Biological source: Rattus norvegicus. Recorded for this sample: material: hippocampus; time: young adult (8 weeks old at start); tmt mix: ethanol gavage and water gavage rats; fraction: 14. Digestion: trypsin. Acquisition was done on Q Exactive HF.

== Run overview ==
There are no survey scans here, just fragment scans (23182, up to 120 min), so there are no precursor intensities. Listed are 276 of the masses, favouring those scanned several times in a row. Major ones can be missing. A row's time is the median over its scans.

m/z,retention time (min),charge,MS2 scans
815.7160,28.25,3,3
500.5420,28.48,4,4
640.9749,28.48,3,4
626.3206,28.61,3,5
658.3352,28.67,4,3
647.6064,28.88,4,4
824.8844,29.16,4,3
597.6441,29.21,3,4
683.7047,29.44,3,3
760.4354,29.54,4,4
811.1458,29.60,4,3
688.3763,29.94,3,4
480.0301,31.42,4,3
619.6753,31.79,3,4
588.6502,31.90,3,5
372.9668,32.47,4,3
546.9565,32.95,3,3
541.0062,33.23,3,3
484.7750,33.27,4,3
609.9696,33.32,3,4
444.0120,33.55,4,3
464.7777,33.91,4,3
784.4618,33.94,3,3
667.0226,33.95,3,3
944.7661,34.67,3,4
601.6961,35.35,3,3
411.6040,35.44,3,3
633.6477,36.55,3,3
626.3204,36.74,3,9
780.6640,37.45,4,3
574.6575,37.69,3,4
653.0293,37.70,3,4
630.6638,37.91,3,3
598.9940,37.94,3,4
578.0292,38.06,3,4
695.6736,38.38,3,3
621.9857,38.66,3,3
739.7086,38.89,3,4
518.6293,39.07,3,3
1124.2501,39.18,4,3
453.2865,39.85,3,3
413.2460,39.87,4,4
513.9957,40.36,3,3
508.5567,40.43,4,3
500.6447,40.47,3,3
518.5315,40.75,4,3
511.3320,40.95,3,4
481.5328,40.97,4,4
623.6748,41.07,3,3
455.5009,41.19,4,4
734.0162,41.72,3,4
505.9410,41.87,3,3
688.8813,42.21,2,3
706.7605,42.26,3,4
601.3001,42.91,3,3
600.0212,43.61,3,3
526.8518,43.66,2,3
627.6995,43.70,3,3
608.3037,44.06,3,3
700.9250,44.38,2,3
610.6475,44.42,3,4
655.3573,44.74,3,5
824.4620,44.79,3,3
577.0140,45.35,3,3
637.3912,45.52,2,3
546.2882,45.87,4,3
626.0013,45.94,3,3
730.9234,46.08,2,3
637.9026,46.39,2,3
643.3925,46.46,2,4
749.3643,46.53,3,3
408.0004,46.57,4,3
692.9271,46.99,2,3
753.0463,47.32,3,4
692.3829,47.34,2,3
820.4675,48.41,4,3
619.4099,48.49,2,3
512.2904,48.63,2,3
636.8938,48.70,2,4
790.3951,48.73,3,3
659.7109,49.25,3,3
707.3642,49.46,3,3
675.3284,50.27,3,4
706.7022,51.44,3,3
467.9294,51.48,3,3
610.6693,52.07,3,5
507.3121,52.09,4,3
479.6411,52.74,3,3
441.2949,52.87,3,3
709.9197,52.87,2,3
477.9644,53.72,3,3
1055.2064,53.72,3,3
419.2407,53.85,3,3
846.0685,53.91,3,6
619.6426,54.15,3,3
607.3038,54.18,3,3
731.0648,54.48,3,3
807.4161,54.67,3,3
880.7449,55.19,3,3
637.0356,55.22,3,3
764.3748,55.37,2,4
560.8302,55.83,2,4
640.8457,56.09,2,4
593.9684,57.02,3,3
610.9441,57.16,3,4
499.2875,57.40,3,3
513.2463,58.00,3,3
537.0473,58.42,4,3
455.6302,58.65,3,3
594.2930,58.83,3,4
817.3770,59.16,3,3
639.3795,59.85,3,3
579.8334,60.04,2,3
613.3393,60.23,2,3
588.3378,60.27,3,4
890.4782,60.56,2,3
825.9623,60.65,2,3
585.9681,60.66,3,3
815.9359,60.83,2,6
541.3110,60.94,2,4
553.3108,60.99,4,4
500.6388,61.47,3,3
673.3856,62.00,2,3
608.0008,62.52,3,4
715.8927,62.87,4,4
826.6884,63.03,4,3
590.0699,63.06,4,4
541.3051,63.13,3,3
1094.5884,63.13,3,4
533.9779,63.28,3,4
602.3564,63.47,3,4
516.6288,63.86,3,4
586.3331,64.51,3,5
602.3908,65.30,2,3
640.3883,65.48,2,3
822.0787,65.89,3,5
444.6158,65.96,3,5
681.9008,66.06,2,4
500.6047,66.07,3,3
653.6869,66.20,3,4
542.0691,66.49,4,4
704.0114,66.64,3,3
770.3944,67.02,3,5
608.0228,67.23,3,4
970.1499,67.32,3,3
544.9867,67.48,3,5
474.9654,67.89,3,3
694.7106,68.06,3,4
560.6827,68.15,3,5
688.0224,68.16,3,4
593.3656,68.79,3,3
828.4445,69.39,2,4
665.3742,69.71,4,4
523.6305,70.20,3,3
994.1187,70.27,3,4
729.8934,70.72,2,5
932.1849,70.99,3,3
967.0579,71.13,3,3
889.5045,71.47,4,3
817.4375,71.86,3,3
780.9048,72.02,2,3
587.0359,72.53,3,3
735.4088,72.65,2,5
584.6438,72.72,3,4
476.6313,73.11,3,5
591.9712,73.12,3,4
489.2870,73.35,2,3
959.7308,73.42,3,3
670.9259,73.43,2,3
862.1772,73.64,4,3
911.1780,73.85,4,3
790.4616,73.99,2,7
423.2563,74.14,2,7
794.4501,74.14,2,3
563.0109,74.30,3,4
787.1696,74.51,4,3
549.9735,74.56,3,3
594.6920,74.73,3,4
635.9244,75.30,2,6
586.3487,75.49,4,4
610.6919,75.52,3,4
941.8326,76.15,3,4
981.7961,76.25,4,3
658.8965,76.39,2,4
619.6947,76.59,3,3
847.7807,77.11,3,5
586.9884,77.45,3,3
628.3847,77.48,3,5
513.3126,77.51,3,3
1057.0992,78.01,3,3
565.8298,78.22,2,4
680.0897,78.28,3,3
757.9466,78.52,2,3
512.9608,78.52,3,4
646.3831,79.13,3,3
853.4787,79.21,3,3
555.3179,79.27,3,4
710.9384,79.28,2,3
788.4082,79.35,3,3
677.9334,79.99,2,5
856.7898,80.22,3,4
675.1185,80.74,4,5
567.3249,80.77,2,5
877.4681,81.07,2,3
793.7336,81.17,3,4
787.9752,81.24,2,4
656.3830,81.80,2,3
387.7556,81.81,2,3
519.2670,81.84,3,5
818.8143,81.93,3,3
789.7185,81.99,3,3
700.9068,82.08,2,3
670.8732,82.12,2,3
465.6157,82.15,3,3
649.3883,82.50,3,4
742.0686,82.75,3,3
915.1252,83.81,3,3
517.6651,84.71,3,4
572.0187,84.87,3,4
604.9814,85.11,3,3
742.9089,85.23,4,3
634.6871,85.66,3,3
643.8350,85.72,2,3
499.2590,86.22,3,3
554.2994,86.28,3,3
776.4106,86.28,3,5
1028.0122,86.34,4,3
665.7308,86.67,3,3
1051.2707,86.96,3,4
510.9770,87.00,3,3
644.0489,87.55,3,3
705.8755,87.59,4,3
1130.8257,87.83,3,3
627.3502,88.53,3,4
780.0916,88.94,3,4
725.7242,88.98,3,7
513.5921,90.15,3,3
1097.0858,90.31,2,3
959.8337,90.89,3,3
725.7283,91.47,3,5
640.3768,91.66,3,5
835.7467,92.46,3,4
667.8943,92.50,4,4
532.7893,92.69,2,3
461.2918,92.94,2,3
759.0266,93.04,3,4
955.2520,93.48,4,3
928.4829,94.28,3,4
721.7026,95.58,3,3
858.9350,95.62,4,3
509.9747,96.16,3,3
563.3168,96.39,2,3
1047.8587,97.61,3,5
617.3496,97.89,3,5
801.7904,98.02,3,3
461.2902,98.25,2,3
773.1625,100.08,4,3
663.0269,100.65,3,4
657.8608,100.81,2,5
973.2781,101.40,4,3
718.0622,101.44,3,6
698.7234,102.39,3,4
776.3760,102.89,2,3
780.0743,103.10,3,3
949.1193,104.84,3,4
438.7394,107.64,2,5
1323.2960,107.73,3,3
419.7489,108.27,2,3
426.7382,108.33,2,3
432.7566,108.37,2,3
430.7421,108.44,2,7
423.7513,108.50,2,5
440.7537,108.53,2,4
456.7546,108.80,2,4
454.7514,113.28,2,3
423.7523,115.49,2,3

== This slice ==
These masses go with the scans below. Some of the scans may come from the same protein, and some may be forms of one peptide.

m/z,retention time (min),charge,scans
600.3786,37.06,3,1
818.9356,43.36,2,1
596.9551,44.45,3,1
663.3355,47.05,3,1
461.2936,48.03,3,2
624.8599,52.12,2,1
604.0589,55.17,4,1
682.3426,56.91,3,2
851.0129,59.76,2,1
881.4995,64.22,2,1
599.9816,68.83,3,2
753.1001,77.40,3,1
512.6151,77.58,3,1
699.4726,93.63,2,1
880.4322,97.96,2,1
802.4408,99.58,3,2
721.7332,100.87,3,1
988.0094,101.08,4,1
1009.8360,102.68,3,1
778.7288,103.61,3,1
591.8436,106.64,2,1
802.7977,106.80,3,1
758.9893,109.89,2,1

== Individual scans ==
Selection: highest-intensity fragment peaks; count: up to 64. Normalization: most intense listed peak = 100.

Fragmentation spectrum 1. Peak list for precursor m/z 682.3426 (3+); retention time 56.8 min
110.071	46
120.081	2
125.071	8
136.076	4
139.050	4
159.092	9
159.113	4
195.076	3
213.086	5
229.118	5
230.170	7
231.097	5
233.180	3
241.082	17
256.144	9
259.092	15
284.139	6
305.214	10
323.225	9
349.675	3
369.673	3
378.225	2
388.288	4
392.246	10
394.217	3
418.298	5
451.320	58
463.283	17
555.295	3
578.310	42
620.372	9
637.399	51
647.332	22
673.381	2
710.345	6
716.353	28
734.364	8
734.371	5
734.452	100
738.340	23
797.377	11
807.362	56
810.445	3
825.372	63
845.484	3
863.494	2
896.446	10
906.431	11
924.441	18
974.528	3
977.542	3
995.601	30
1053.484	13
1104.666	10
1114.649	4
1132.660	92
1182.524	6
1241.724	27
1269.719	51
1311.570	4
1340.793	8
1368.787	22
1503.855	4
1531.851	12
Proposed sequence: [+304.2071]-SADC[+57.0215]SVEEEPWK[+304.2071]
Confidence: very high
Protein: Excitatory amino acid transporter 2 (Slc1a2, P31596)
Assignments: 451.320 (y1); 637.399 (y2); 734.452 (y3); 863.494 (y4); 734.364 (y9^2); 392.246 (b1); 463.283 (b2); 578.310 (b3); 738.340 (b4); 825.372 (b5); 924.441 (b6); 1053.484 (b7); 1182.524 (b8); 1311.570 (b9); 620.372 (y2-NH3); 845.484 (y4-H2O); 974.528 (y5-H2O); 807.362 (b5-H2O); 906.431 (b6-H2O); 710.345 (a4); 797.377 (a5); 896.446 (a6); 229.118 (internal VE); 231.097 (internal EE-CO); 241.082 (internal EE-H2O); 256.144 (internal PW-CO); 259.092 (internal EE); 284.139 (internal PW); 159.092 (immonium W); 305.214 (tag ion)

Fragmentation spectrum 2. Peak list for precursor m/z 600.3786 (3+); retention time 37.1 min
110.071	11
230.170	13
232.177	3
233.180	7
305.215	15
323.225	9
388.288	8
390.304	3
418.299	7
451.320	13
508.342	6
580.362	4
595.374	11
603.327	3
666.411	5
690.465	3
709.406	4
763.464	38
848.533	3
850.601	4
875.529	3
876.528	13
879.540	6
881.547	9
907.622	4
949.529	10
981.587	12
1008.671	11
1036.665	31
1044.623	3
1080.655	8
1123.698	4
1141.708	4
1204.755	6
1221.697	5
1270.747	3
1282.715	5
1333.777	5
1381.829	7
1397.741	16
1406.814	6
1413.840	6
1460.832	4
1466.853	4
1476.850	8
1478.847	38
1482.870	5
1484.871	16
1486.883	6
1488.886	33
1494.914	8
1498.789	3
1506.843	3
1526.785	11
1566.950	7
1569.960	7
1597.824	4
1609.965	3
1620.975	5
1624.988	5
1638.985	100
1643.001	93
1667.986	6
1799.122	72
Proposed sequence: [+304.2071]-LK[+304.2071]GEPASGK[+304.2071]
Confidence: very high
Protein: Vesicle-fusing ATPase (Nsf, Q9QUL6)
Assignments: 451.320 (y1); 508.342 (y2); 595.374 (y3); 666.411 (y4); 763.464 (y5); 949.529 (y7); 1381.829 (y8); 418.299 (b1); 850.601 (b2); 907.622 (b3); 1036.665 (b4); 1204.755 (b6); 390.304 (a1); 1008.671 (a4); 1799.122 (precursor); 305.215 (tag ion)

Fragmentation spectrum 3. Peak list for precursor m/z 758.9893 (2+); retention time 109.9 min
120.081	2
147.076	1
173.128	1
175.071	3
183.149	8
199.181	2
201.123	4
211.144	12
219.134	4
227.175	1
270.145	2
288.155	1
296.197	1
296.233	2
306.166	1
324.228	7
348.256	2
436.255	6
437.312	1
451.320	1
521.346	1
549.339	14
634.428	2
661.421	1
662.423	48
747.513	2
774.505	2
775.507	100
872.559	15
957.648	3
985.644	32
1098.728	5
Proposed sequence: [+304.2071]-MLILPLIISSL
Confidence: very high
Protein: Excitatory amino acid transporter 2 (Slc1a2, P31596)
Assignments: 219.134 (y2); 306.166 (y3); 436.255 (b1); 549.339 (b2); 662.423 (b3); 775.507 (b4); 872.559 (b5); 985.644 (b6); 1098.728 (b7); 201.123 (y2-H2O); 288.155 (y3-H2O); 521.346 (a2); 634.428 (a3); 747.513 (a4); 957.648 (a6); 147.076 (internal SS-CO); 175.071 (internal SS); 183.149 (internal LP-CO); 199.181 (internal LI-CO); 211.144 (internal LP); 227.175 (internal LI); 324.228 (internal ILP); 437.312 (internal LILP)

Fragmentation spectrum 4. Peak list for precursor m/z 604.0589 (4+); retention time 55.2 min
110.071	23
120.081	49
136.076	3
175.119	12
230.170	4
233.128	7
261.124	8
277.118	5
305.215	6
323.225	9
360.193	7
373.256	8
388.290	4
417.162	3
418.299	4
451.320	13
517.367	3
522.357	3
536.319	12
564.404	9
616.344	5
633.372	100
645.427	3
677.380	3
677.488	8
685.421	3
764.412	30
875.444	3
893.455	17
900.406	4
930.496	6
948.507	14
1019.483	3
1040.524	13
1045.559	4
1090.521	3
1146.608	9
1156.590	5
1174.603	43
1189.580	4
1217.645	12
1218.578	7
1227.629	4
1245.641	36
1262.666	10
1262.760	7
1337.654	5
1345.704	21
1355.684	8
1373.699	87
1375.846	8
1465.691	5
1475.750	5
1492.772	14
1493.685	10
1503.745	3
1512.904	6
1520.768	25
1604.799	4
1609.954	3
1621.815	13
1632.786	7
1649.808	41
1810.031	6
Proposed sequence: EK[+304.2071]DRDPEAQFEMPYVVR
Confidence: very high
Protein: Protein arginine N-methyltransferase 5 (Prmt5, A6KGU5)
Assignments: 175.119 (y1); 373.256 (y3); 536.319 (y4); 633.372 (y5); 764.412 (y6); 893.455 (y7); 1040.524 (y8); 677.380 (b3); 948.507 (b5); 1045.559 (b6); 1174.603 (b7); 1245.641 (b8); 1373.699 (b9); 1520.768 (b10); 1649.808 (b11); 616.344 (y5-NH3); 875.444 (y7-H2O); 930.496 (b5-H2O); 1156.590 (b7-H2O); 1227.629 (b8-H2O); 1355.684 (b9-H2O); 1503.745 (b10-NH3); 1632.786 (b11-NH3); 1146.608 (a7); 1217.645 (a8); 1345.704 (a9); 1492.772 (a10); 1621.815 (a11); 233.128 (internal PY-CO); 261.124 (internal PY); 277.118 (internal FE); 360.193 (internal PYV); 120.081 (immonium F); 136.076 (immonium Y); 305.215 (tag ion)

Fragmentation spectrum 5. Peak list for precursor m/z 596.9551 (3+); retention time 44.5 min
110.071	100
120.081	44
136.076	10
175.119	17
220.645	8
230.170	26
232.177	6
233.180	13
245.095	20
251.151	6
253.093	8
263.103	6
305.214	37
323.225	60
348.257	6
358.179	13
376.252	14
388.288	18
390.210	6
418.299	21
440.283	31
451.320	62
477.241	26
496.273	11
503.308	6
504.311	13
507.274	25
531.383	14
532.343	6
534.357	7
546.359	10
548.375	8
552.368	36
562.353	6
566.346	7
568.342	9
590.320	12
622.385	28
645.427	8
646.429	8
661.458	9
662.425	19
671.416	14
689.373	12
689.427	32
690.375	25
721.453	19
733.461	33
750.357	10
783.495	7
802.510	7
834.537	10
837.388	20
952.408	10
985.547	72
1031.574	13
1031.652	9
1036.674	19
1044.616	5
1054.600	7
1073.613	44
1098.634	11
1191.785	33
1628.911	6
Proposed sequence: [+304.2071]-AQADFDSC[+57.0215]ISSQR
Confidence: very high
Protein: Proline-rich coiled-coil 2B (Prrc2b, D3ZZ51)
Assignments: 175.119 (y1); 390.210 (y3); 477.241 (y4); 590.320 (y5); 750.357 (y6); 837.388 (y7); 952.408 (y8); 376.252 (b1); 504.311 (b2); 690.375 (b4); 348.257 (a1); 120.081 (immonium F); 305.214 (tag ion)

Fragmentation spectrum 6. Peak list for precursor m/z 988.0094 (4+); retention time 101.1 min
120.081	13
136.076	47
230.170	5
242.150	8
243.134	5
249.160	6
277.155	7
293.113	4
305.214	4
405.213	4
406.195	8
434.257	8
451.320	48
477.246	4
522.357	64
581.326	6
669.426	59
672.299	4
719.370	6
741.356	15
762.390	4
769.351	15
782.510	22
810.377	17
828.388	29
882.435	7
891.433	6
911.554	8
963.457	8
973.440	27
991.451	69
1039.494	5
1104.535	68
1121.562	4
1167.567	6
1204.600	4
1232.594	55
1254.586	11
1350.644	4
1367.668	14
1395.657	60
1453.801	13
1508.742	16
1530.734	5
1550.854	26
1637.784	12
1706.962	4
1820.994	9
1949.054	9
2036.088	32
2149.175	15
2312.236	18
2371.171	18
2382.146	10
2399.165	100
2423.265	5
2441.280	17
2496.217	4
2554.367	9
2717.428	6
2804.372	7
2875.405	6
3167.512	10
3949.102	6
Proposed sequence: [+304.2071]-EFC[+57.0215]SYLQYLEYLSQNRPPPNAYELFAK[+304.2071]
Confidence: very high
Protein: Protein arginine N-methyltransferase 5 (Prmt5, A6KGU5)
Assignments: 451.320 (y1); 522.357 (y2); 669.426 (y3); 782.510 (y4); 911.554 (y5); 1453.801 (y10); 1550.854 (y11); 1706.962 (y12); 1820.994 (y13); 1949.054 (y14); 2036.088 (y15); 2149.175 (y16); 2312.236 (y17); 2441.280 (y18); 2554.367 (y19); 2717.428 (y20); 434.257 (b1); 581.326 (b2); 741.356 (b3); 828.388 (b4); 991.451 (b5); 1104.535 (b6); 1232.594 (b7); 1395.657 (b8); 1508.742 (b9); 1637.784 (b10); 2399.165 (b16); 2496.217 (b17); 2804.372 (b20); 2875.405 (b21); 3167.512 (b23); 2423.265 (y18-H2O); 810.377 (b4-H2O); 973.440 (b5-H2O); 2382.146 (b16-NH3); 963.457 (a5); 1204.600 (a7); 1367.668 (a8); 2371.171 (a16); 242.150 (internal LQ); 243.134 (internal LE); 249.160 (internal YL-CO); 277.155 (internal YL); 293.113 (internal EY); 405.213 (internal YLQ); 406.195 (internal YLE); 477.246 (internal PPPNA); 672.299 (internal PPNAYE); 120.081 (immonium F); 136.076 (immonium Y); 305.214 (tag ion)

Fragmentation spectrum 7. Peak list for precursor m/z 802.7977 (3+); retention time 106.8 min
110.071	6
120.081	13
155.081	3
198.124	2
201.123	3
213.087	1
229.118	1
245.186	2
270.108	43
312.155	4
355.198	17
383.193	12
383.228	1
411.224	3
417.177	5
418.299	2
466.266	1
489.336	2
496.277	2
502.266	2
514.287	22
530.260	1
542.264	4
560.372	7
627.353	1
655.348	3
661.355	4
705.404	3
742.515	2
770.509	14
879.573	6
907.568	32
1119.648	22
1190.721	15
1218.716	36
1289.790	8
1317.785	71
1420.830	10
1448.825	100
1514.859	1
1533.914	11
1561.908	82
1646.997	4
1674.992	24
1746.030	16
Proposed sequence: [+304.2071]-LAAPIHPDVVMLIAFPGDIL
Confidence: very high
Protein: Excitatory amino acid transporter 2 (Slc1a2, P31596)
Assignments: 245.186 (y2); 514.287 (y5); 661.355 (y6); 418.299 (b1); 489.336 (b2); 560.372 (b3); 770.509 (b5); 907.568 (b6); 1119.648 (b8); 1218.716 (b9); 1317.785 (b10); 1448.825 (b11); 1561.908 (b12); 1674.992 (b13); 1746.030 (b14); 496.277 (y5-H2O); 742.515 (a5); 879.573 (a6); 1190.721 (a9); 1289.790 (a10); 1420.830 (a11); 1533.914 (a12); 1646.997 (a13); 155.081 (internal PG); 201.123 (internal DI-CO); 213.087 (internal PD); 229.118 (internal DI); 270.108 (internal PGD); 312.155 (internal PDV); 383.193 (internal PGDI); 411.224 (internal PDVV); 417.177 (internal FPGD); 542.264 (internal PDVVM); 655.348 (internal PDVVML); 110.071 (immonium H); 120.081 (immonium F)

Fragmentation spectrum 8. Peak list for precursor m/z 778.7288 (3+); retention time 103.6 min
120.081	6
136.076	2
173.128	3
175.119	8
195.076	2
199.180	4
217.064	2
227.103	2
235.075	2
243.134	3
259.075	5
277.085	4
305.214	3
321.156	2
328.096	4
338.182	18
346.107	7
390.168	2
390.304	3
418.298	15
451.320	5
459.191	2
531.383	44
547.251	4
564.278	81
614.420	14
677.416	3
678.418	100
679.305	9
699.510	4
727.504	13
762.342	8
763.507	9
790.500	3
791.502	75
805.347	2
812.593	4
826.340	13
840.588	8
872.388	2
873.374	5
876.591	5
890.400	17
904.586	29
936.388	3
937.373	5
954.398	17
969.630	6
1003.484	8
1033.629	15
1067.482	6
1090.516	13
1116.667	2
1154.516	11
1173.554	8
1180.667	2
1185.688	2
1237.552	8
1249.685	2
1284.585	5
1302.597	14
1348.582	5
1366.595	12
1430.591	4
Proposed sequence: [+304.2071]-LLMLIEM[+31.9898]SLQM[+15.9949]DPEYR
Confidence: low
Other candidates: [+304.2071]-LLM[+31.9898]LIEMSLQM[+15.9949]DPEYR (low)
Same sequence; the site is what is uncertain.
Protein: Vesicle-fusing ATPase (Nsf, Q9QUL6)
Assignments under the best match: 175.119 (y1); 338.182 (y2); 564.278 (y4); 679.305 (y5); 826.340 (y6); 954.398 (y7); 1067.482 (y8); 1154.516 (y9); 418.298 (b1); 531.383 (b2); 1180.667 (b7); 321.156 (y2-NH3); 547.251 (y4-NH3); 762.342 (y6-CH4SO); 890.400 (y7-CH4SO); 936.388 (y7-H2O); 937.373 (y7-NH3); 1003.484 (y8-CH4SO); 1090.516 (y9-CH4SO); 1249.685 (b8-H2O); 390.304 (a1); 390.168 (internal PEY); 136.076 (immonium Y); 305.214 (tag ion)

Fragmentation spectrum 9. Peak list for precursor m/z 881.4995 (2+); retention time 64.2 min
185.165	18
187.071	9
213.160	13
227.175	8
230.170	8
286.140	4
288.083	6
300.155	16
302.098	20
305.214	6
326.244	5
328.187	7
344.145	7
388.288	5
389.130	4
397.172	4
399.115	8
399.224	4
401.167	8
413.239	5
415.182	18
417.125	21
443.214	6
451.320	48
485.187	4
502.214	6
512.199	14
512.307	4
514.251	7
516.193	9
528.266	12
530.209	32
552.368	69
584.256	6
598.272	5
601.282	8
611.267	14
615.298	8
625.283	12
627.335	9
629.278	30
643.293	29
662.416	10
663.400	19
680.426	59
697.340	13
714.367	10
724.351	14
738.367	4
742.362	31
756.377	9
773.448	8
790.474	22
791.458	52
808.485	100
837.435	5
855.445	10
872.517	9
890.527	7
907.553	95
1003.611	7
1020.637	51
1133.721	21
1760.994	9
Proposed sequence: VLDDGELLVQQTK[+304.2071]
Confidence: very high
Protein: Vesicle-fusing ATPase (Nsf, Q9QUL6)
Assignments: 451.320 (y1); 552.368 (y2); 680.426 (y3); 808.485 (y4); 907.553 (y5); 1020.637 (y6); 1133.721 (y7); 213.160 (b2); 328.187 (b3); 443.214 (b4); 629.278 (b6); 742.362 (b7); 855.445 (b8); 662.416 (y3-H2O); 663.400 (y3-NH3); 790.474 (y4-H2O); 791.458 (y4-NH3); 890.527 (y5-NH3); 1003.611 (y6-NH3); 611.267 (b6-H2O); 724.351 (b7-H2O); 837.435 (b8-H2O); 185.165 (a2); 601.282 (a6); 714.367 (a7); 187.071 (internal GE); 227.175 (internal LL); 288.083 (internal DDG); 300.155 (internal GEL); 302.098 (internal DGE); 326.244 (internal LLV); 344.145 (internal LDD); 401.167 (internal LDDG); 413.239 (internal GELL); 415.182 (internal DGEL); 417.125 (internal DDGE); 305.214 (tag ion)

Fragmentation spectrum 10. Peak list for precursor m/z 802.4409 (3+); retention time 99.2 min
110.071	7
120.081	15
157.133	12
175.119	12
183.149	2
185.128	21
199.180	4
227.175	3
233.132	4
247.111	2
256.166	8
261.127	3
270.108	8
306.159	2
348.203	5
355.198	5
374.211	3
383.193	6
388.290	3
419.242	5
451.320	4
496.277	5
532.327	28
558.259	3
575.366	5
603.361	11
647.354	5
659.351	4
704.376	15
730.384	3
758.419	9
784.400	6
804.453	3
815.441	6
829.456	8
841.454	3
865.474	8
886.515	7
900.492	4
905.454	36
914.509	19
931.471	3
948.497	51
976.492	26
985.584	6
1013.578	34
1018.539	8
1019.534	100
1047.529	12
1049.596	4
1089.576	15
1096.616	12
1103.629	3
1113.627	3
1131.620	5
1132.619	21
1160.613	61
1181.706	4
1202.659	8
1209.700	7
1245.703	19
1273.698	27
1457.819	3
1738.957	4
Proposed sequence: LAAPIHPDVVM[+15.9949]LIAFPGDILMR
Confidence: very high
Protein: Excitatory amino acid transporter 2 (Slc1a2, P31596)
Assignments: 175.119 (y1); 306.159 (y2); 419.242 (y3); 532.327 (y4); 647.354 (y5); 704.376 (y6); 948.497 (y8); 1019.534 (y9); 1132.619 (y10); 1245.703 (y11); 185.128 (b2); 256.166 (b3); 603.361 (b6); 815.441 (b8); 914.509 (b9); 1013.578 (b10); 1160.613 (b11); 1273.698 (b12); 1457.819 (b14); 784.400 (y7-NH3); 931.471 (y8-NH3); 1738.957 (y16-CH4SO); 1018.539 (y18-NH3^2); 1096.616 (b11-CH4SO); 1209.700 (b12-CH4SO); 157.133 (a2); 575.366 (a6); 886.515 (a9); 985.584 (a10); 199.180 (internal LI-CO); 227.175 (internal LI); 233.132 (internal M[+15.9949]L-CO); 247.111 (internal VM[+15.9949]); 261.127 (internal M[+15.9949]L); 270.108 (internal PGD); 348.203 (internal PIH); 374.211 (internal M[+15.9949]LI); 383.193 (internal PGDI); 496.277 (internal PGDIL); 558.259 (internal PDVVM[+15.9949]); 659.351 (internal PIHPDV); 110.071 (immonium H); 120.081 (immonium F)

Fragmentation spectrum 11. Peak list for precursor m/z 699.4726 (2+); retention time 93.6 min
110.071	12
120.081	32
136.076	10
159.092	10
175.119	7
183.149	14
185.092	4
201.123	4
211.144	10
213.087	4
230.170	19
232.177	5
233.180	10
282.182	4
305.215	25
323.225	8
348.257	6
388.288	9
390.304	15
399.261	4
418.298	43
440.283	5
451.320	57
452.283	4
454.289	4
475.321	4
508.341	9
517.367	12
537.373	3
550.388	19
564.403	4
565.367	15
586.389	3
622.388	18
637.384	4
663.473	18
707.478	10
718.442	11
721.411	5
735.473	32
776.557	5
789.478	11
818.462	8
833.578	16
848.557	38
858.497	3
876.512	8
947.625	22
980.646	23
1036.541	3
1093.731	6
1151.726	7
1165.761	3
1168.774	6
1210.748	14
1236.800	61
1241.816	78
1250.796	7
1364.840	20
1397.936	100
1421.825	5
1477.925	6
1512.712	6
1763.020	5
Proposed sequence: [+304.2071]-LFGLLVK[+304.2071]
Confidence: very high
Protein: Vesicle-fusing ATPase (Nsf, Q9QUL6) (or a close relative)
Assignments: 451.320 (y1); 550.388 (y2); 663.473 (y3); 776.557 (y4); 833.578 (y5); 980.646 (y6); 418.298 (b1); 565.367 (b2); 622.388 (b3); 735.473 (b4); 848.557 (b5); 947.625 (b6); 390.304 (a1); 537.373 (a2); 707.478 (a4); 1397.936 (precursor); 120.081 (immonium F); 305.215 (tag ion)

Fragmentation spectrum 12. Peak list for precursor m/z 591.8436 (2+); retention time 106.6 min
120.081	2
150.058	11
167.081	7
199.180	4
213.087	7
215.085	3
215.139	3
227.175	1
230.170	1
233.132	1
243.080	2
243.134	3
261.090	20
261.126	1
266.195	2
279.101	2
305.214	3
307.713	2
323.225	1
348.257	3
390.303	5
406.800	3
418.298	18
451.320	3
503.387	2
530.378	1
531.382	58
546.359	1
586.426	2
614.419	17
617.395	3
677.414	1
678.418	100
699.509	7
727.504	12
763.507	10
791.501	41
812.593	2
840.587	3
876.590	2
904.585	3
Proposed sequence: [+304.2071]-LLM[+15.9949]LIEM
Confidence: very high
Protein: Vesicle-fusing ATPase (Nsf, Q9QUL6)
Assignments: 150.058 (y1); 279.101 (y2); 418.298 (b1); 531.382 (b2); 678.418 (b3); 791.501 (b4); 904.585 (b5); 261.090 (y2-H2O); 614.419 (b3-CH4SO); 727.504 (b4-CH4SO); 840.587 (b5-CH4SO); 390.303 (a1); 503.387 (a2); 763.507 (a4); 876.590 (a5); 199.180 (internal LI-CO); 215.139 (internal IE-CO); 227.175 (internal LI); 233.132 (internal LM[+15.9949]-CO); 243.134 (internal IE); 261.126 (internal LM[+15.9949]); 305.214 (tag ion)

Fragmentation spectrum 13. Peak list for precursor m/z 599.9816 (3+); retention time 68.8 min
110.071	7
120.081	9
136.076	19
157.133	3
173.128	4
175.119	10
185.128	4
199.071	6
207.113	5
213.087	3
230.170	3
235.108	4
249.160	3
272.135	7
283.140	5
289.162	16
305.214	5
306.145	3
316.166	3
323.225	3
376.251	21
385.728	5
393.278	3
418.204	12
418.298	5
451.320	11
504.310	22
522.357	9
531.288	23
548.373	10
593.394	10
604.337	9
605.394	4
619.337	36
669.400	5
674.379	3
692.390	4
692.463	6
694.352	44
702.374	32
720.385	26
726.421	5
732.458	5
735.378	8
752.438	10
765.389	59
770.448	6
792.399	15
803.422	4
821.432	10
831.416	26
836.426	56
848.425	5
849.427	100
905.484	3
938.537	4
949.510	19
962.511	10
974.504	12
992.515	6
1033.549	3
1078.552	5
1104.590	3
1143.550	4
Proposed sequence: [+304.2071]-AQDTELAAYLENR
Confidence: very high
Protein: Diacylglycerol kinase zeta (Dgkz, O08560)
Assignments: 175.119 (y1); 289.162 (y2); 418.204 (y3); 531.288 (y4); 694.352 (y5); 765.389 (y6); 836.426 (y7); 949.510 (y8); 1078.552 (y9); 376.251 (b1); 504.310 (b2); 619.337 (b3); 720.385 (b4); 849.427 (b5); 962.511 (b6); 1033.549 (b7); 1104.590 (b8); 272.135 (y2-NH3); 702.374 (b4-H2O); 831.416 (b5-H2O); 692.390 (a4); 821.432 (a5); 157.133 (internal LA-CO); 185.128 (internal LA); 207.113 (internal AY-CO); 235.108 (internal AY); 306.145 (internal AAY); 136.076 (immonium Y); 305.214 (tag ion)

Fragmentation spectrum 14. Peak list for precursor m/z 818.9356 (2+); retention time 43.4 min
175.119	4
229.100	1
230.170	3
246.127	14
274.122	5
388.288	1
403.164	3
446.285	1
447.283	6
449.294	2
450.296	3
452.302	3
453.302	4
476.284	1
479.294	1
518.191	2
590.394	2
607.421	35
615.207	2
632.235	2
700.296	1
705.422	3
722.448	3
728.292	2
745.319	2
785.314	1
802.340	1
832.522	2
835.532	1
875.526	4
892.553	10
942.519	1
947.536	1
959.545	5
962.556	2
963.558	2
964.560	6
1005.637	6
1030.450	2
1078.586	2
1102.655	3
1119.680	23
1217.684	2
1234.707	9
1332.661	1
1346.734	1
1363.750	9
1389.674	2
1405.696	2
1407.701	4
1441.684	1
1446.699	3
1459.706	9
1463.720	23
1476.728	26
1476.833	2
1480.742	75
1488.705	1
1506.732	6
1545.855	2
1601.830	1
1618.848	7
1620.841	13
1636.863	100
Proposed sequence: C[+57.0215]LEDNLGIDK[+304.2071]R
Confidence: very high
Protein: Excitatory amino acid transporter 2 (Slc1a2, P31596)
Assignments: 175.119 (y1); 607.421 (y2); 722.448 (y3); 835.532 (y4); 892.553 (y5); 1005.637 (y6); 1119.680 (y7); 1234.707 (y8); 1363.750 (y9); 1476.833 (y10); 274.122 (b2); 403.164 (b3); 518.191 (b4); 632.235 (b5); 745.319 (b6); 802.340 (b7); 1030.450 (b9); 590.394 (y2-NH3); 705.422 (y3-NH3); 875.526 (y5-NH3); 1102.655 (y7-NH3); 1217.684 (y8-NH3); 1346.734 (y9-NH3); 615.207 (b5-NH3); 728.292 (b6-NH3); 785.314 (b7-NH3); 246.127 (a2); 1636.863 (precursor)

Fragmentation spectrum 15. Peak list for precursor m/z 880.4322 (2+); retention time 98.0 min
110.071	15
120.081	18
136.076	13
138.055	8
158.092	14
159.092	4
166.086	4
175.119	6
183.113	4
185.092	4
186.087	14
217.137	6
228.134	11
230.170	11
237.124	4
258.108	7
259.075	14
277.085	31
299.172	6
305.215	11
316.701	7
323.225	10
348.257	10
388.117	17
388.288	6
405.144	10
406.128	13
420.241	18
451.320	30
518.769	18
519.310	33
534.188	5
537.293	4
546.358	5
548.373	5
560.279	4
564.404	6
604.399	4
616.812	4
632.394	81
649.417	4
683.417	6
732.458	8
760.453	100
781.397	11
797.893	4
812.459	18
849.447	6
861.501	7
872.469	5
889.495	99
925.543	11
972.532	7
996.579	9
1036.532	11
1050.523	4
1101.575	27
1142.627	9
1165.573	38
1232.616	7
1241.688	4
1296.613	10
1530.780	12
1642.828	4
Proposed sequence: [+304.2071]-DVLQEM[+15.9949]EMLNAF
Confidence: very high
Protein: Vesicle-fusing ATPase (Nsf, Q9QUL6)
Assignments: 166.086 (y1); 237.124 (y2); 420.241 (b1); 519.310 (b2); 632.394 (b3); 760.453 (b4); 889.495 (b5); 1036.532 (b6); 1165.573 (b7); 1296.613 (b8); 872.469 (b5-NH3); 972.532 (b6-CH4SO); 1101.575 (b7-CH4SO); 1232.616 (b8-CH4SO); 1530.780 (b11-CH4SO); 604.399 (a3); 732.458 (a4); 861.501 (a5); 158.092 (internal NA-CO); 186.087 (internal NA); 228.134 (internal LN); 258.108 (internal QE); 259.075 (internal EM[+15.9949]-H2O); 277.085 (internal EM[+15.9949]); 299.172 (internal LNA); 388.117 (internal EM[+15.9949]E-H2O); 405.144 (internal QEM[+15.9949]); 406.128 (internal EM[+15.9949]E); 534.188 (internal QEM[+15.9949]E); 120.081 (immonium F); 305.215 (tag ion)

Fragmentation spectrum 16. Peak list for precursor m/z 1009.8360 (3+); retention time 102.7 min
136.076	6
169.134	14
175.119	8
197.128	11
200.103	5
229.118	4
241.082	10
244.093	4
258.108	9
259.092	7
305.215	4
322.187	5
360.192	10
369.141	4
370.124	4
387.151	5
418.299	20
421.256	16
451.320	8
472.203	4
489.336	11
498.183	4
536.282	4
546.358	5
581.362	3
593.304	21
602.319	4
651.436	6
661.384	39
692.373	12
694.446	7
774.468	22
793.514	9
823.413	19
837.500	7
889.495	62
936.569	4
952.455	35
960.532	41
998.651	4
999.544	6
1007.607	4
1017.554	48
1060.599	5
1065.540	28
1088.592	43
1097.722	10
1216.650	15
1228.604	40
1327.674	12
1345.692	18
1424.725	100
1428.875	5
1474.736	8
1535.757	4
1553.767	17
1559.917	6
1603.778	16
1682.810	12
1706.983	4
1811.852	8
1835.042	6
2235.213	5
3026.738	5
Proposed sequence: [+304.2071]-IAGDLDAGAQEEEPVYIEMVGDVFR
Confidence: very high
Protein: Neuronal tyrosine-phosphorylated phosphoinositide-3-kinase adaptor 1 (Nyap1, D3ZDP7)
Assignments: 175.119 (y1); 322.187 (y2); 421.256 (y3); 536.282 (y4); 593.304 (y5); 692.373 (y6); 823.413 (y7); 952.455 (y8); 1065.540 (y9); 1228.604 (y10); 1327.674 (y11); 1424.725 (y12); 1553.767 (y13); 1682.810 (y14); 1811.852 (y15); 418.299 (b1); 489.336 (b2); 546.358 (b3); 661.384 (b4); 774.468 (b5); 889.495 (b6); 960.532 (b7); 1017.554 (b8); 1088.592 (b9); 1216.650 (b10); 1345.692 (b11); 1474.736 (b12); 1603.778 (b13); 1535.757 (y13-H2O); 999.544 (b8-H2O); 1060.599 (a9); 169.134 (internal PV-CO); 197.128 (internal PV); 200.103 (internal AQ); 229.118 (internal DL); 241.082 (internal EE-H2O); 244.093 (internal AGD); 258.108 (internal QE); 259.092 (internal EE); 360.192 (internal PVY); 369.141 (internal QEE-H2O); 387.151 (internal QEE); 602.319 (internal PVYIE); 136.076 (immonium Y); 305.215 (tag ion)

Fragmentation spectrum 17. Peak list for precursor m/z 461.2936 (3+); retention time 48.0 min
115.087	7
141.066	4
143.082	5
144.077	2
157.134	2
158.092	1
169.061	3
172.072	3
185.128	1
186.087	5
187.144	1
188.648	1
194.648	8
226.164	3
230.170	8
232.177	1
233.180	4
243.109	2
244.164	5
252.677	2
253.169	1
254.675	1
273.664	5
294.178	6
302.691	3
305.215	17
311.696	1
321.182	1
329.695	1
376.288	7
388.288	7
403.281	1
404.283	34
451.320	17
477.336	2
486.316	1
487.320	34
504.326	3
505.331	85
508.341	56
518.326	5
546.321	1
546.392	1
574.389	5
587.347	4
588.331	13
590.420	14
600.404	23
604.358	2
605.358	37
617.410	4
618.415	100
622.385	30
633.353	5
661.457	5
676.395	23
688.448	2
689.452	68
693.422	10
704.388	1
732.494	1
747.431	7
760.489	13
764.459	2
Proposed sequence: [+304.2071]-VTLAANGK[+304.2071]
Confidence: very high
Protein: Excitatory amino acid transporter 2 (Slc1a2, P31596)
Assignments: 451.320 (y1); 226.164 (y1^2); 508.341 (y2); 254.675 (y2^2); 622.385 (y3); 311.696 (y3^2); 693.422 (y4); 764.459 (y5); 404.283 (b1); 505.331 (b2); 618.415 (b3); 689.452 (b4); 760.489 (b5); 605.358 (y3-NH3); 676.395 (y4-NH3); 747.431 (y5-NH3); 487.320 (b2-H2O); 600.404 (b3-H2O); 376.288 (a1); 477.336 (a2); 590.420 (a3); 661.457 (a4); 732.494 (a5); 115.087 (internal AA-CO); 143.082 (internal AA); 144.077 (internal NG-CO); 157.134 (internal LA-CO); 158.092 (internal AN-CO); 172.072 (internal NG); 185.128 (internal LA); 186.087 (internal AN); 243.109 (internal ANG); 305.215 (tag ion)

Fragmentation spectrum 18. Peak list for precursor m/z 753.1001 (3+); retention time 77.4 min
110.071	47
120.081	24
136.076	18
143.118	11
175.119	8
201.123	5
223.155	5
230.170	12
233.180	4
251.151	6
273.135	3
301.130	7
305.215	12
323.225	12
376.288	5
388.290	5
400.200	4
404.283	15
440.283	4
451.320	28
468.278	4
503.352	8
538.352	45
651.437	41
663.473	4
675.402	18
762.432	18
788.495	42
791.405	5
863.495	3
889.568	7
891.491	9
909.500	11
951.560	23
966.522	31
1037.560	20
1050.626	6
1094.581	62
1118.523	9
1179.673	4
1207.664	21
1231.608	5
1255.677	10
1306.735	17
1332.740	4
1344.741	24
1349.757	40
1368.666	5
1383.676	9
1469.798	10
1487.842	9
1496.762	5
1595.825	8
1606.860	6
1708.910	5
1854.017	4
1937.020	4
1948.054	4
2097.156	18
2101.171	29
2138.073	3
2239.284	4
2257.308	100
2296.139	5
Proposed sequence: [+304.2071]-VVGDSFGAGIVYHLSK[+304.2071]
Confidence: very high
Protein: Excitatory amino acid transporter 2 (Slc1a2, P31596)
Assignments: 451.320 (y1); 538.352 (y2); 651.437 (y3); 788.495 (y4); 951.560 (y5); 1050.626 (y6); 1854.017 (y15); 404.283 (b1); 503.352 (b2); 675.402 (b4); 762.432 (b5); 909.500 (b6); 966.522 (b7); 1037.560 (b8); 1094.581 (b9); 1207.664 (b10); 1306.735 (b11); 1469.798 (b12); 1606.860 (b13); 891.491 (b6-H2O); 376.288 (a1); 1179.673 (a10); 201.123 (internal LS); 223.155 (internal HL-CO); 251.151 (internal HL); 273.135 (internal YH-CO); 301.130 (internal YH); 400.200 (internal VYH); 110.071 (immonium H); 120.081 (immonium F); 136.076 (immonium Y); 305.215 (tag ion)

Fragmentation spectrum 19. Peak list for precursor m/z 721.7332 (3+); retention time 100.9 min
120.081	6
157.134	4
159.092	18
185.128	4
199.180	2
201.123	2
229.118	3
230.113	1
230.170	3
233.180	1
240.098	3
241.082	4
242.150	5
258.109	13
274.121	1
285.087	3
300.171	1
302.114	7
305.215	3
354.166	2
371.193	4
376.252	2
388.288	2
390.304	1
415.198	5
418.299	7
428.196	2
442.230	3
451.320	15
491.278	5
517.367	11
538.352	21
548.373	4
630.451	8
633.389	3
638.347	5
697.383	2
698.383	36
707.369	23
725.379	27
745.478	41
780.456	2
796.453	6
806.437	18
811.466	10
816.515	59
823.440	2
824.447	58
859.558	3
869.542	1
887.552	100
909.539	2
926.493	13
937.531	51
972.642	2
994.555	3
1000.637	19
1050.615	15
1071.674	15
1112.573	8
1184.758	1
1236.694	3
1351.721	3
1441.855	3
Proposed sequence: [+304.2071]-ADFSVLIWDIC[+57.0215]SK[+304.2071] picked at isotope +1
Confidence: very high
Protein: Meiosis regulator for oocyte development (Mios, D3Z9C0)
Assignments: 451.320 (y1); 538.352 (y2); 698.383 (y3); 811.466 (y4); 926.493 (y5); 1112.573 (y6); 376.252 (b1); 491.278 (b2); 638.347 (b3); 725.379 (b4); 824.447 (b5); 937.531 (b6); 1050.615 (b7); 1236.694 (b8); 1351.721 (b9); 707.369 (b4-H2O); 806.437 (b5-H2O); 697.383 (a4); 796.453 (a5); 909.539 (a6); 201.123 (internal DI-CO); 229.118 (internal DI); 274.121 (internal IC[+57.0215]); 300.171 (internal IW); 302.114 (internal WD); 415.198 (internal IWD); 120.081 (immonium F); 159.092 (immonium W); 305.215 (tag ion)

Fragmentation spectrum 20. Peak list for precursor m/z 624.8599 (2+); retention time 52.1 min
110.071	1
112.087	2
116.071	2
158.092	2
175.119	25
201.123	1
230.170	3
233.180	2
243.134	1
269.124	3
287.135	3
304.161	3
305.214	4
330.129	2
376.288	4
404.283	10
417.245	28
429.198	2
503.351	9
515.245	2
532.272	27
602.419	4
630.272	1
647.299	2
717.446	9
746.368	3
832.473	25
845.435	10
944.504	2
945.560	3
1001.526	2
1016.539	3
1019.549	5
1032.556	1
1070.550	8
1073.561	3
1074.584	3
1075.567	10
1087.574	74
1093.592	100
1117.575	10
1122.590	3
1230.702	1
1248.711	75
Proposed sequence: [+304.2071]-VVVDDIER
Confidence: very high
Protein: Vesicle-fusing ATPase (Nsf, Q9QUL6)
Assignments: 175.119 (y1); 304.161 (y2); 417.245 (y3); 532.272 (y4); 647.299 (y5); 746.368 (y6); 845.435 (y7); 404.283 (b1); 503.351 (b2); 602.419 (b3); 717.446 (b4); 832.473 (b5); 945.560 (b6); 158.092 (y1-NH3); 287.135 (y2-NH3); 515.245 (y4-NH3); 630.272 (y5-NH3); 376.288 (a1); 1248.711 (precursor); 330.129 (internal VDD); 429.198 (internal VVDD); 112.087 (immonium R-NH3); 305.214 (tag ion)

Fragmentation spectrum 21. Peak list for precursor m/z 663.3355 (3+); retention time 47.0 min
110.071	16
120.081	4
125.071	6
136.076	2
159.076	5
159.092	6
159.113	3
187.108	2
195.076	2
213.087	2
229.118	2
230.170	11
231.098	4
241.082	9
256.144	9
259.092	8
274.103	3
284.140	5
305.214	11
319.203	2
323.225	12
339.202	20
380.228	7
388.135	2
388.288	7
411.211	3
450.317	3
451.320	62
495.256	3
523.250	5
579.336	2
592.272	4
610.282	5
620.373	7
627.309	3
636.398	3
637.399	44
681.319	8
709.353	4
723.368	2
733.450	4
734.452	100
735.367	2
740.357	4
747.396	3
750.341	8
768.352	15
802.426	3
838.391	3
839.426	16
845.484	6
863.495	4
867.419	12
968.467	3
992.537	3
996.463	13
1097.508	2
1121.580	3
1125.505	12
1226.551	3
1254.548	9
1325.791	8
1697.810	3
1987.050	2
Compared with scan 1, the neutral mass is about 57.02 Da lighter. Shared peaks include that scan's y1, y2, y3 and y4. Shifted by that mass: scan 1's b4 to 681.319, b5 to 768.352, b6 to 867.419, b7 to 996.463, b8 to 1125.505.
Proposed sequence: [+304.2071]-SADCSVEEEPWK[+304.2071]
Confidence: very high
Protein: Excitatory amino acid transporter 2 (Slc1a2, P31596)
Assignments: 451.320 (y1); 637.399 (y2); 319.203 (y2^2); 734.452 (y3); 863.495 (y4); 992.537 (y5); 1121.580 (y6); 681.319 (b4); 768.352 (b5); 867.419 (b6); 996.463 (b7); 1125.505 (b8); 1254.548 (b9); 620.373 (y2-NH3); 845.484 (y4-H2O); 750.341 (b5-H2O); 740.357 (a5); 839.426 (a6); 968.467 (a7); 1097.508 (a8); 1226.551 (a9); 159.113 (internal SV-CO); 187.108 (internal SV); 229.118 (internal VE); 231.098 (internal EE-CO); 241.082 (internal EE-H2O); 256.144 (internal PW-CO); 259.092 (internal EE); 284.140 (internal PW); 388.135 (internal EEE); 159.092 (immonium W); 305.214 (tag ion)

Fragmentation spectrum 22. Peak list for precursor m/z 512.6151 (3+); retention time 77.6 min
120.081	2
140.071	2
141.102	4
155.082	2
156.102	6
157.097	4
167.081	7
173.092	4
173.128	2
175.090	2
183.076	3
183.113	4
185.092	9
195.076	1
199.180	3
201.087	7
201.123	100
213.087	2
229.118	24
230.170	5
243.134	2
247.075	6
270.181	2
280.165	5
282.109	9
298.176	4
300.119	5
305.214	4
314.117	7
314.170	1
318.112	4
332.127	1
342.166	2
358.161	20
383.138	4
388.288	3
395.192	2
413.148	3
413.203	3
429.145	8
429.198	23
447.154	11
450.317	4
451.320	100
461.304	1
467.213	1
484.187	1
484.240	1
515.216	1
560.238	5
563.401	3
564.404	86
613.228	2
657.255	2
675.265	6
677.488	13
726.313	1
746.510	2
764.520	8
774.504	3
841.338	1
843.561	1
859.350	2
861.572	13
Proposed sequence: DIEAMDPSILK[+304.2071]
Confidence: very high
Protein: Vesicle-fusing ATPase (Nsf, Q9QUL6)
Assignments: 451.320 (y1); 564.404 (y2); 677.488 (y3); 764.520 (y4); 861.572 (y5); 229.118 (b2); 358.161 (b3); 429.198 (b4); 560.238 (b5); 675.265 (b6); 859.350 (b8); 746.510 (y4-H2O); 843.561 (y5-H2O); 657.255 (b6-H2O); 841.338 (b8-H2O); 201.123 (a2); 157.097 (internal PS-CO); 167.081 (internal PS-H2O); 173.092 (internal EA-CO); 183.076 (internal EA-H2O); 185.092 (internal PS); 201.087 (internal EA); 213.087 (internal DP); 243.134 (internal IE); 247.075 (internal MD); 280.165 (internal PSI-H2O); 282.109 (internal DPS-H2O); 298.176 (internal PSI); 300.119 (internal DPS); 314.117 (internal EAM-H2O); 314.170 (internal IEA); 318.112 (internal AMD); 332.127 (internal EAM); 413.203 (internal DPSI); 447.154 (internal EAMD); 305.214 (tag ion)

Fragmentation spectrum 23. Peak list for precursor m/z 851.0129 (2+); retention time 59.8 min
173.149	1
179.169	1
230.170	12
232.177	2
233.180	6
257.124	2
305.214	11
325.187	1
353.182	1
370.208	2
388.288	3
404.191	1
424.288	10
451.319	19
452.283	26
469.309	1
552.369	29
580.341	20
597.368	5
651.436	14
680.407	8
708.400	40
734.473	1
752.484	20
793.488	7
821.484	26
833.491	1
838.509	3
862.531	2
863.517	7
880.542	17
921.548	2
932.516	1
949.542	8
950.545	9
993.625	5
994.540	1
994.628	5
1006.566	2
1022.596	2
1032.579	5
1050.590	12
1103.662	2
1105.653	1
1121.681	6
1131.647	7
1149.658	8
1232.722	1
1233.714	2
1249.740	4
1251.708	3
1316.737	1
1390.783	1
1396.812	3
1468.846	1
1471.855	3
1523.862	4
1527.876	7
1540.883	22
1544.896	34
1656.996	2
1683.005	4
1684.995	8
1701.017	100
Proposed sequence: [+304.2071]-FQQIQTVTK[+304.2071]
Confidence: very high
Protein: Excitatory amino acid transporter 2 (Slc1a2, P31596)
Assignments: 451.319 (y1); 552.369 (y2); 651.436 (y3); 752.484 (y4); 880.542 (y5); 993.625 (y6); 1121.681 (y7); 1249.740 (y8); 452.283 (b1); 580.341 (b2); 708.400 (b3); 821.484 (b4); 949.542 (b5); 1050.590 (b6); 1149.658 (b7); 734.473 (y4-H2O); 862.531 (y5-H2O); 863.517 (y5-NH3); 1232.722 (y8-NH3); 932.516 (b5-NH3); 1032.579 (b6-H2O); 1131.647 (b7-H2O); 424.288 (a1); 680.407 (a3); 793.488 (a4); 921.548 (a5); 1022.596 (a6); 1701.017 (precursor); 257.124 (internal QQ); 370.208 (internal QQI); 305.214 (tag ion); 950.545 (b5 iso1); 994.628 (y6 iso1)

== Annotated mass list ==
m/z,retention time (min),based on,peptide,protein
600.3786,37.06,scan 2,[+304.2071]-LK[+304.2071]GEPASGK[+304.2071],Nsf
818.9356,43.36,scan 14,C[+57.0215]LEDNLGIDK[+304.2071]R,Slc1a2
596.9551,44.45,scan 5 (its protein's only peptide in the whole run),[+304.2071]-AQADFDSC[+57.0215]ISSQR,Prrc2b (rests on one peptide)
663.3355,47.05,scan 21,[+304.2071]-SADCSVEEEPWK[+304.2071],Slc1a2
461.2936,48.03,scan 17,[+304.2071]-VTLAANGK[+304.2071],Slc1a2
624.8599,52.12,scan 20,[+304.2071]-VVVDDIER,Nsf
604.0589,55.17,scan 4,EK[+304.2071]DRDPEAQFEMPYVVR,Prmt5
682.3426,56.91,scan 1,[+304.2071]-SADC[+57.0215]SVEEEPWK[+304.2071],Slc1a2
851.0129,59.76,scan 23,[+304.2071]-FQQIQTVTK[+304.2071],Slc1a2
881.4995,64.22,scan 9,VLDDGELLVQQTK[+304.2071],Nsf
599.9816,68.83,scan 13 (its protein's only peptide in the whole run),[+304.2071]-AQDTELAAYLENR,Dgkz (rests on one peptide)
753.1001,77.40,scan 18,[+304.2071]-VVGDSFGAGIVYHLSK[+304.2071],Slc1a2
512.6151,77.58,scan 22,DIEAMDPSILK[+304.2071],Nsf
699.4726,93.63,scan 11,[+304.2071]-LFGLLVK[+304.2071],Nsf (or a close relative)
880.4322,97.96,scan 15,[+304.2071]-DVLQEM[+15.9949]EMLNAF,Nsf
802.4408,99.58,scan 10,LAAPIHPDVVM[+15.9949]LIAFPGDILMR,Slc1a2
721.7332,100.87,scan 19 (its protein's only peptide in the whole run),[+304.2071]-ADFSVLIWDIC[+57.0215]SK[+304.2071] picked at isotope +1,Mios (rests on one peptide)
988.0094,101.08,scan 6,[+304.2071]-EFC[+57.0215]SYLQYLEYLSQNRPPPNAYELFAK[+304.2071],Prmt5
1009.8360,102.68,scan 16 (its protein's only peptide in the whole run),[+304.2071]-IAGDLDAGAQEEEPVYIEMVGDVFR,Nyap1 (rests on one peptide)
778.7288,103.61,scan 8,[+304.2071]-LLMLIEM[+31.9898]SLQM[+15.9949]DPEYR (site uncertain),Nsf
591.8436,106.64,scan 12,[+304.2071]-LLM[+15.9949]LIEM,Nsf
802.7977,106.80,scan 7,[+304.2071]-LAAPIHPDVVMLIAFPGDIL,Slc1a2
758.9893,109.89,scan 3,[+304.2071]-MLILPLIISSL,Slc1a2

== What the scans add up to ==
- Scans 1, 3, 7, 10, 14, 17, 18, 21 and 23: 8 peptides of Excitatory amino acid transporter 2 (Slc1a2, P31596). These scans cover residues 66-87, 91-101, 185-193, 373-383, 482-497 and 551-570 of its 573 residues.
- Scans 2, 8, 9, 11, 12, 15, 20 and 22: 8 peptides of Vesicle-fusing ATPase (Nsf, Q9QUL6). These scans cover residues 144-168, 517-529, 600-607, 650-661 and 710-725 of its 744 residues. 1 of the peptides could also come from a close relative.
- Scans 4 and 6: 2 peptides of Protein arginine N-methyltransferase 5 (Prmt5, A6KGU5). These scans cover residues 276-302 and 489-505 of its 637 residues.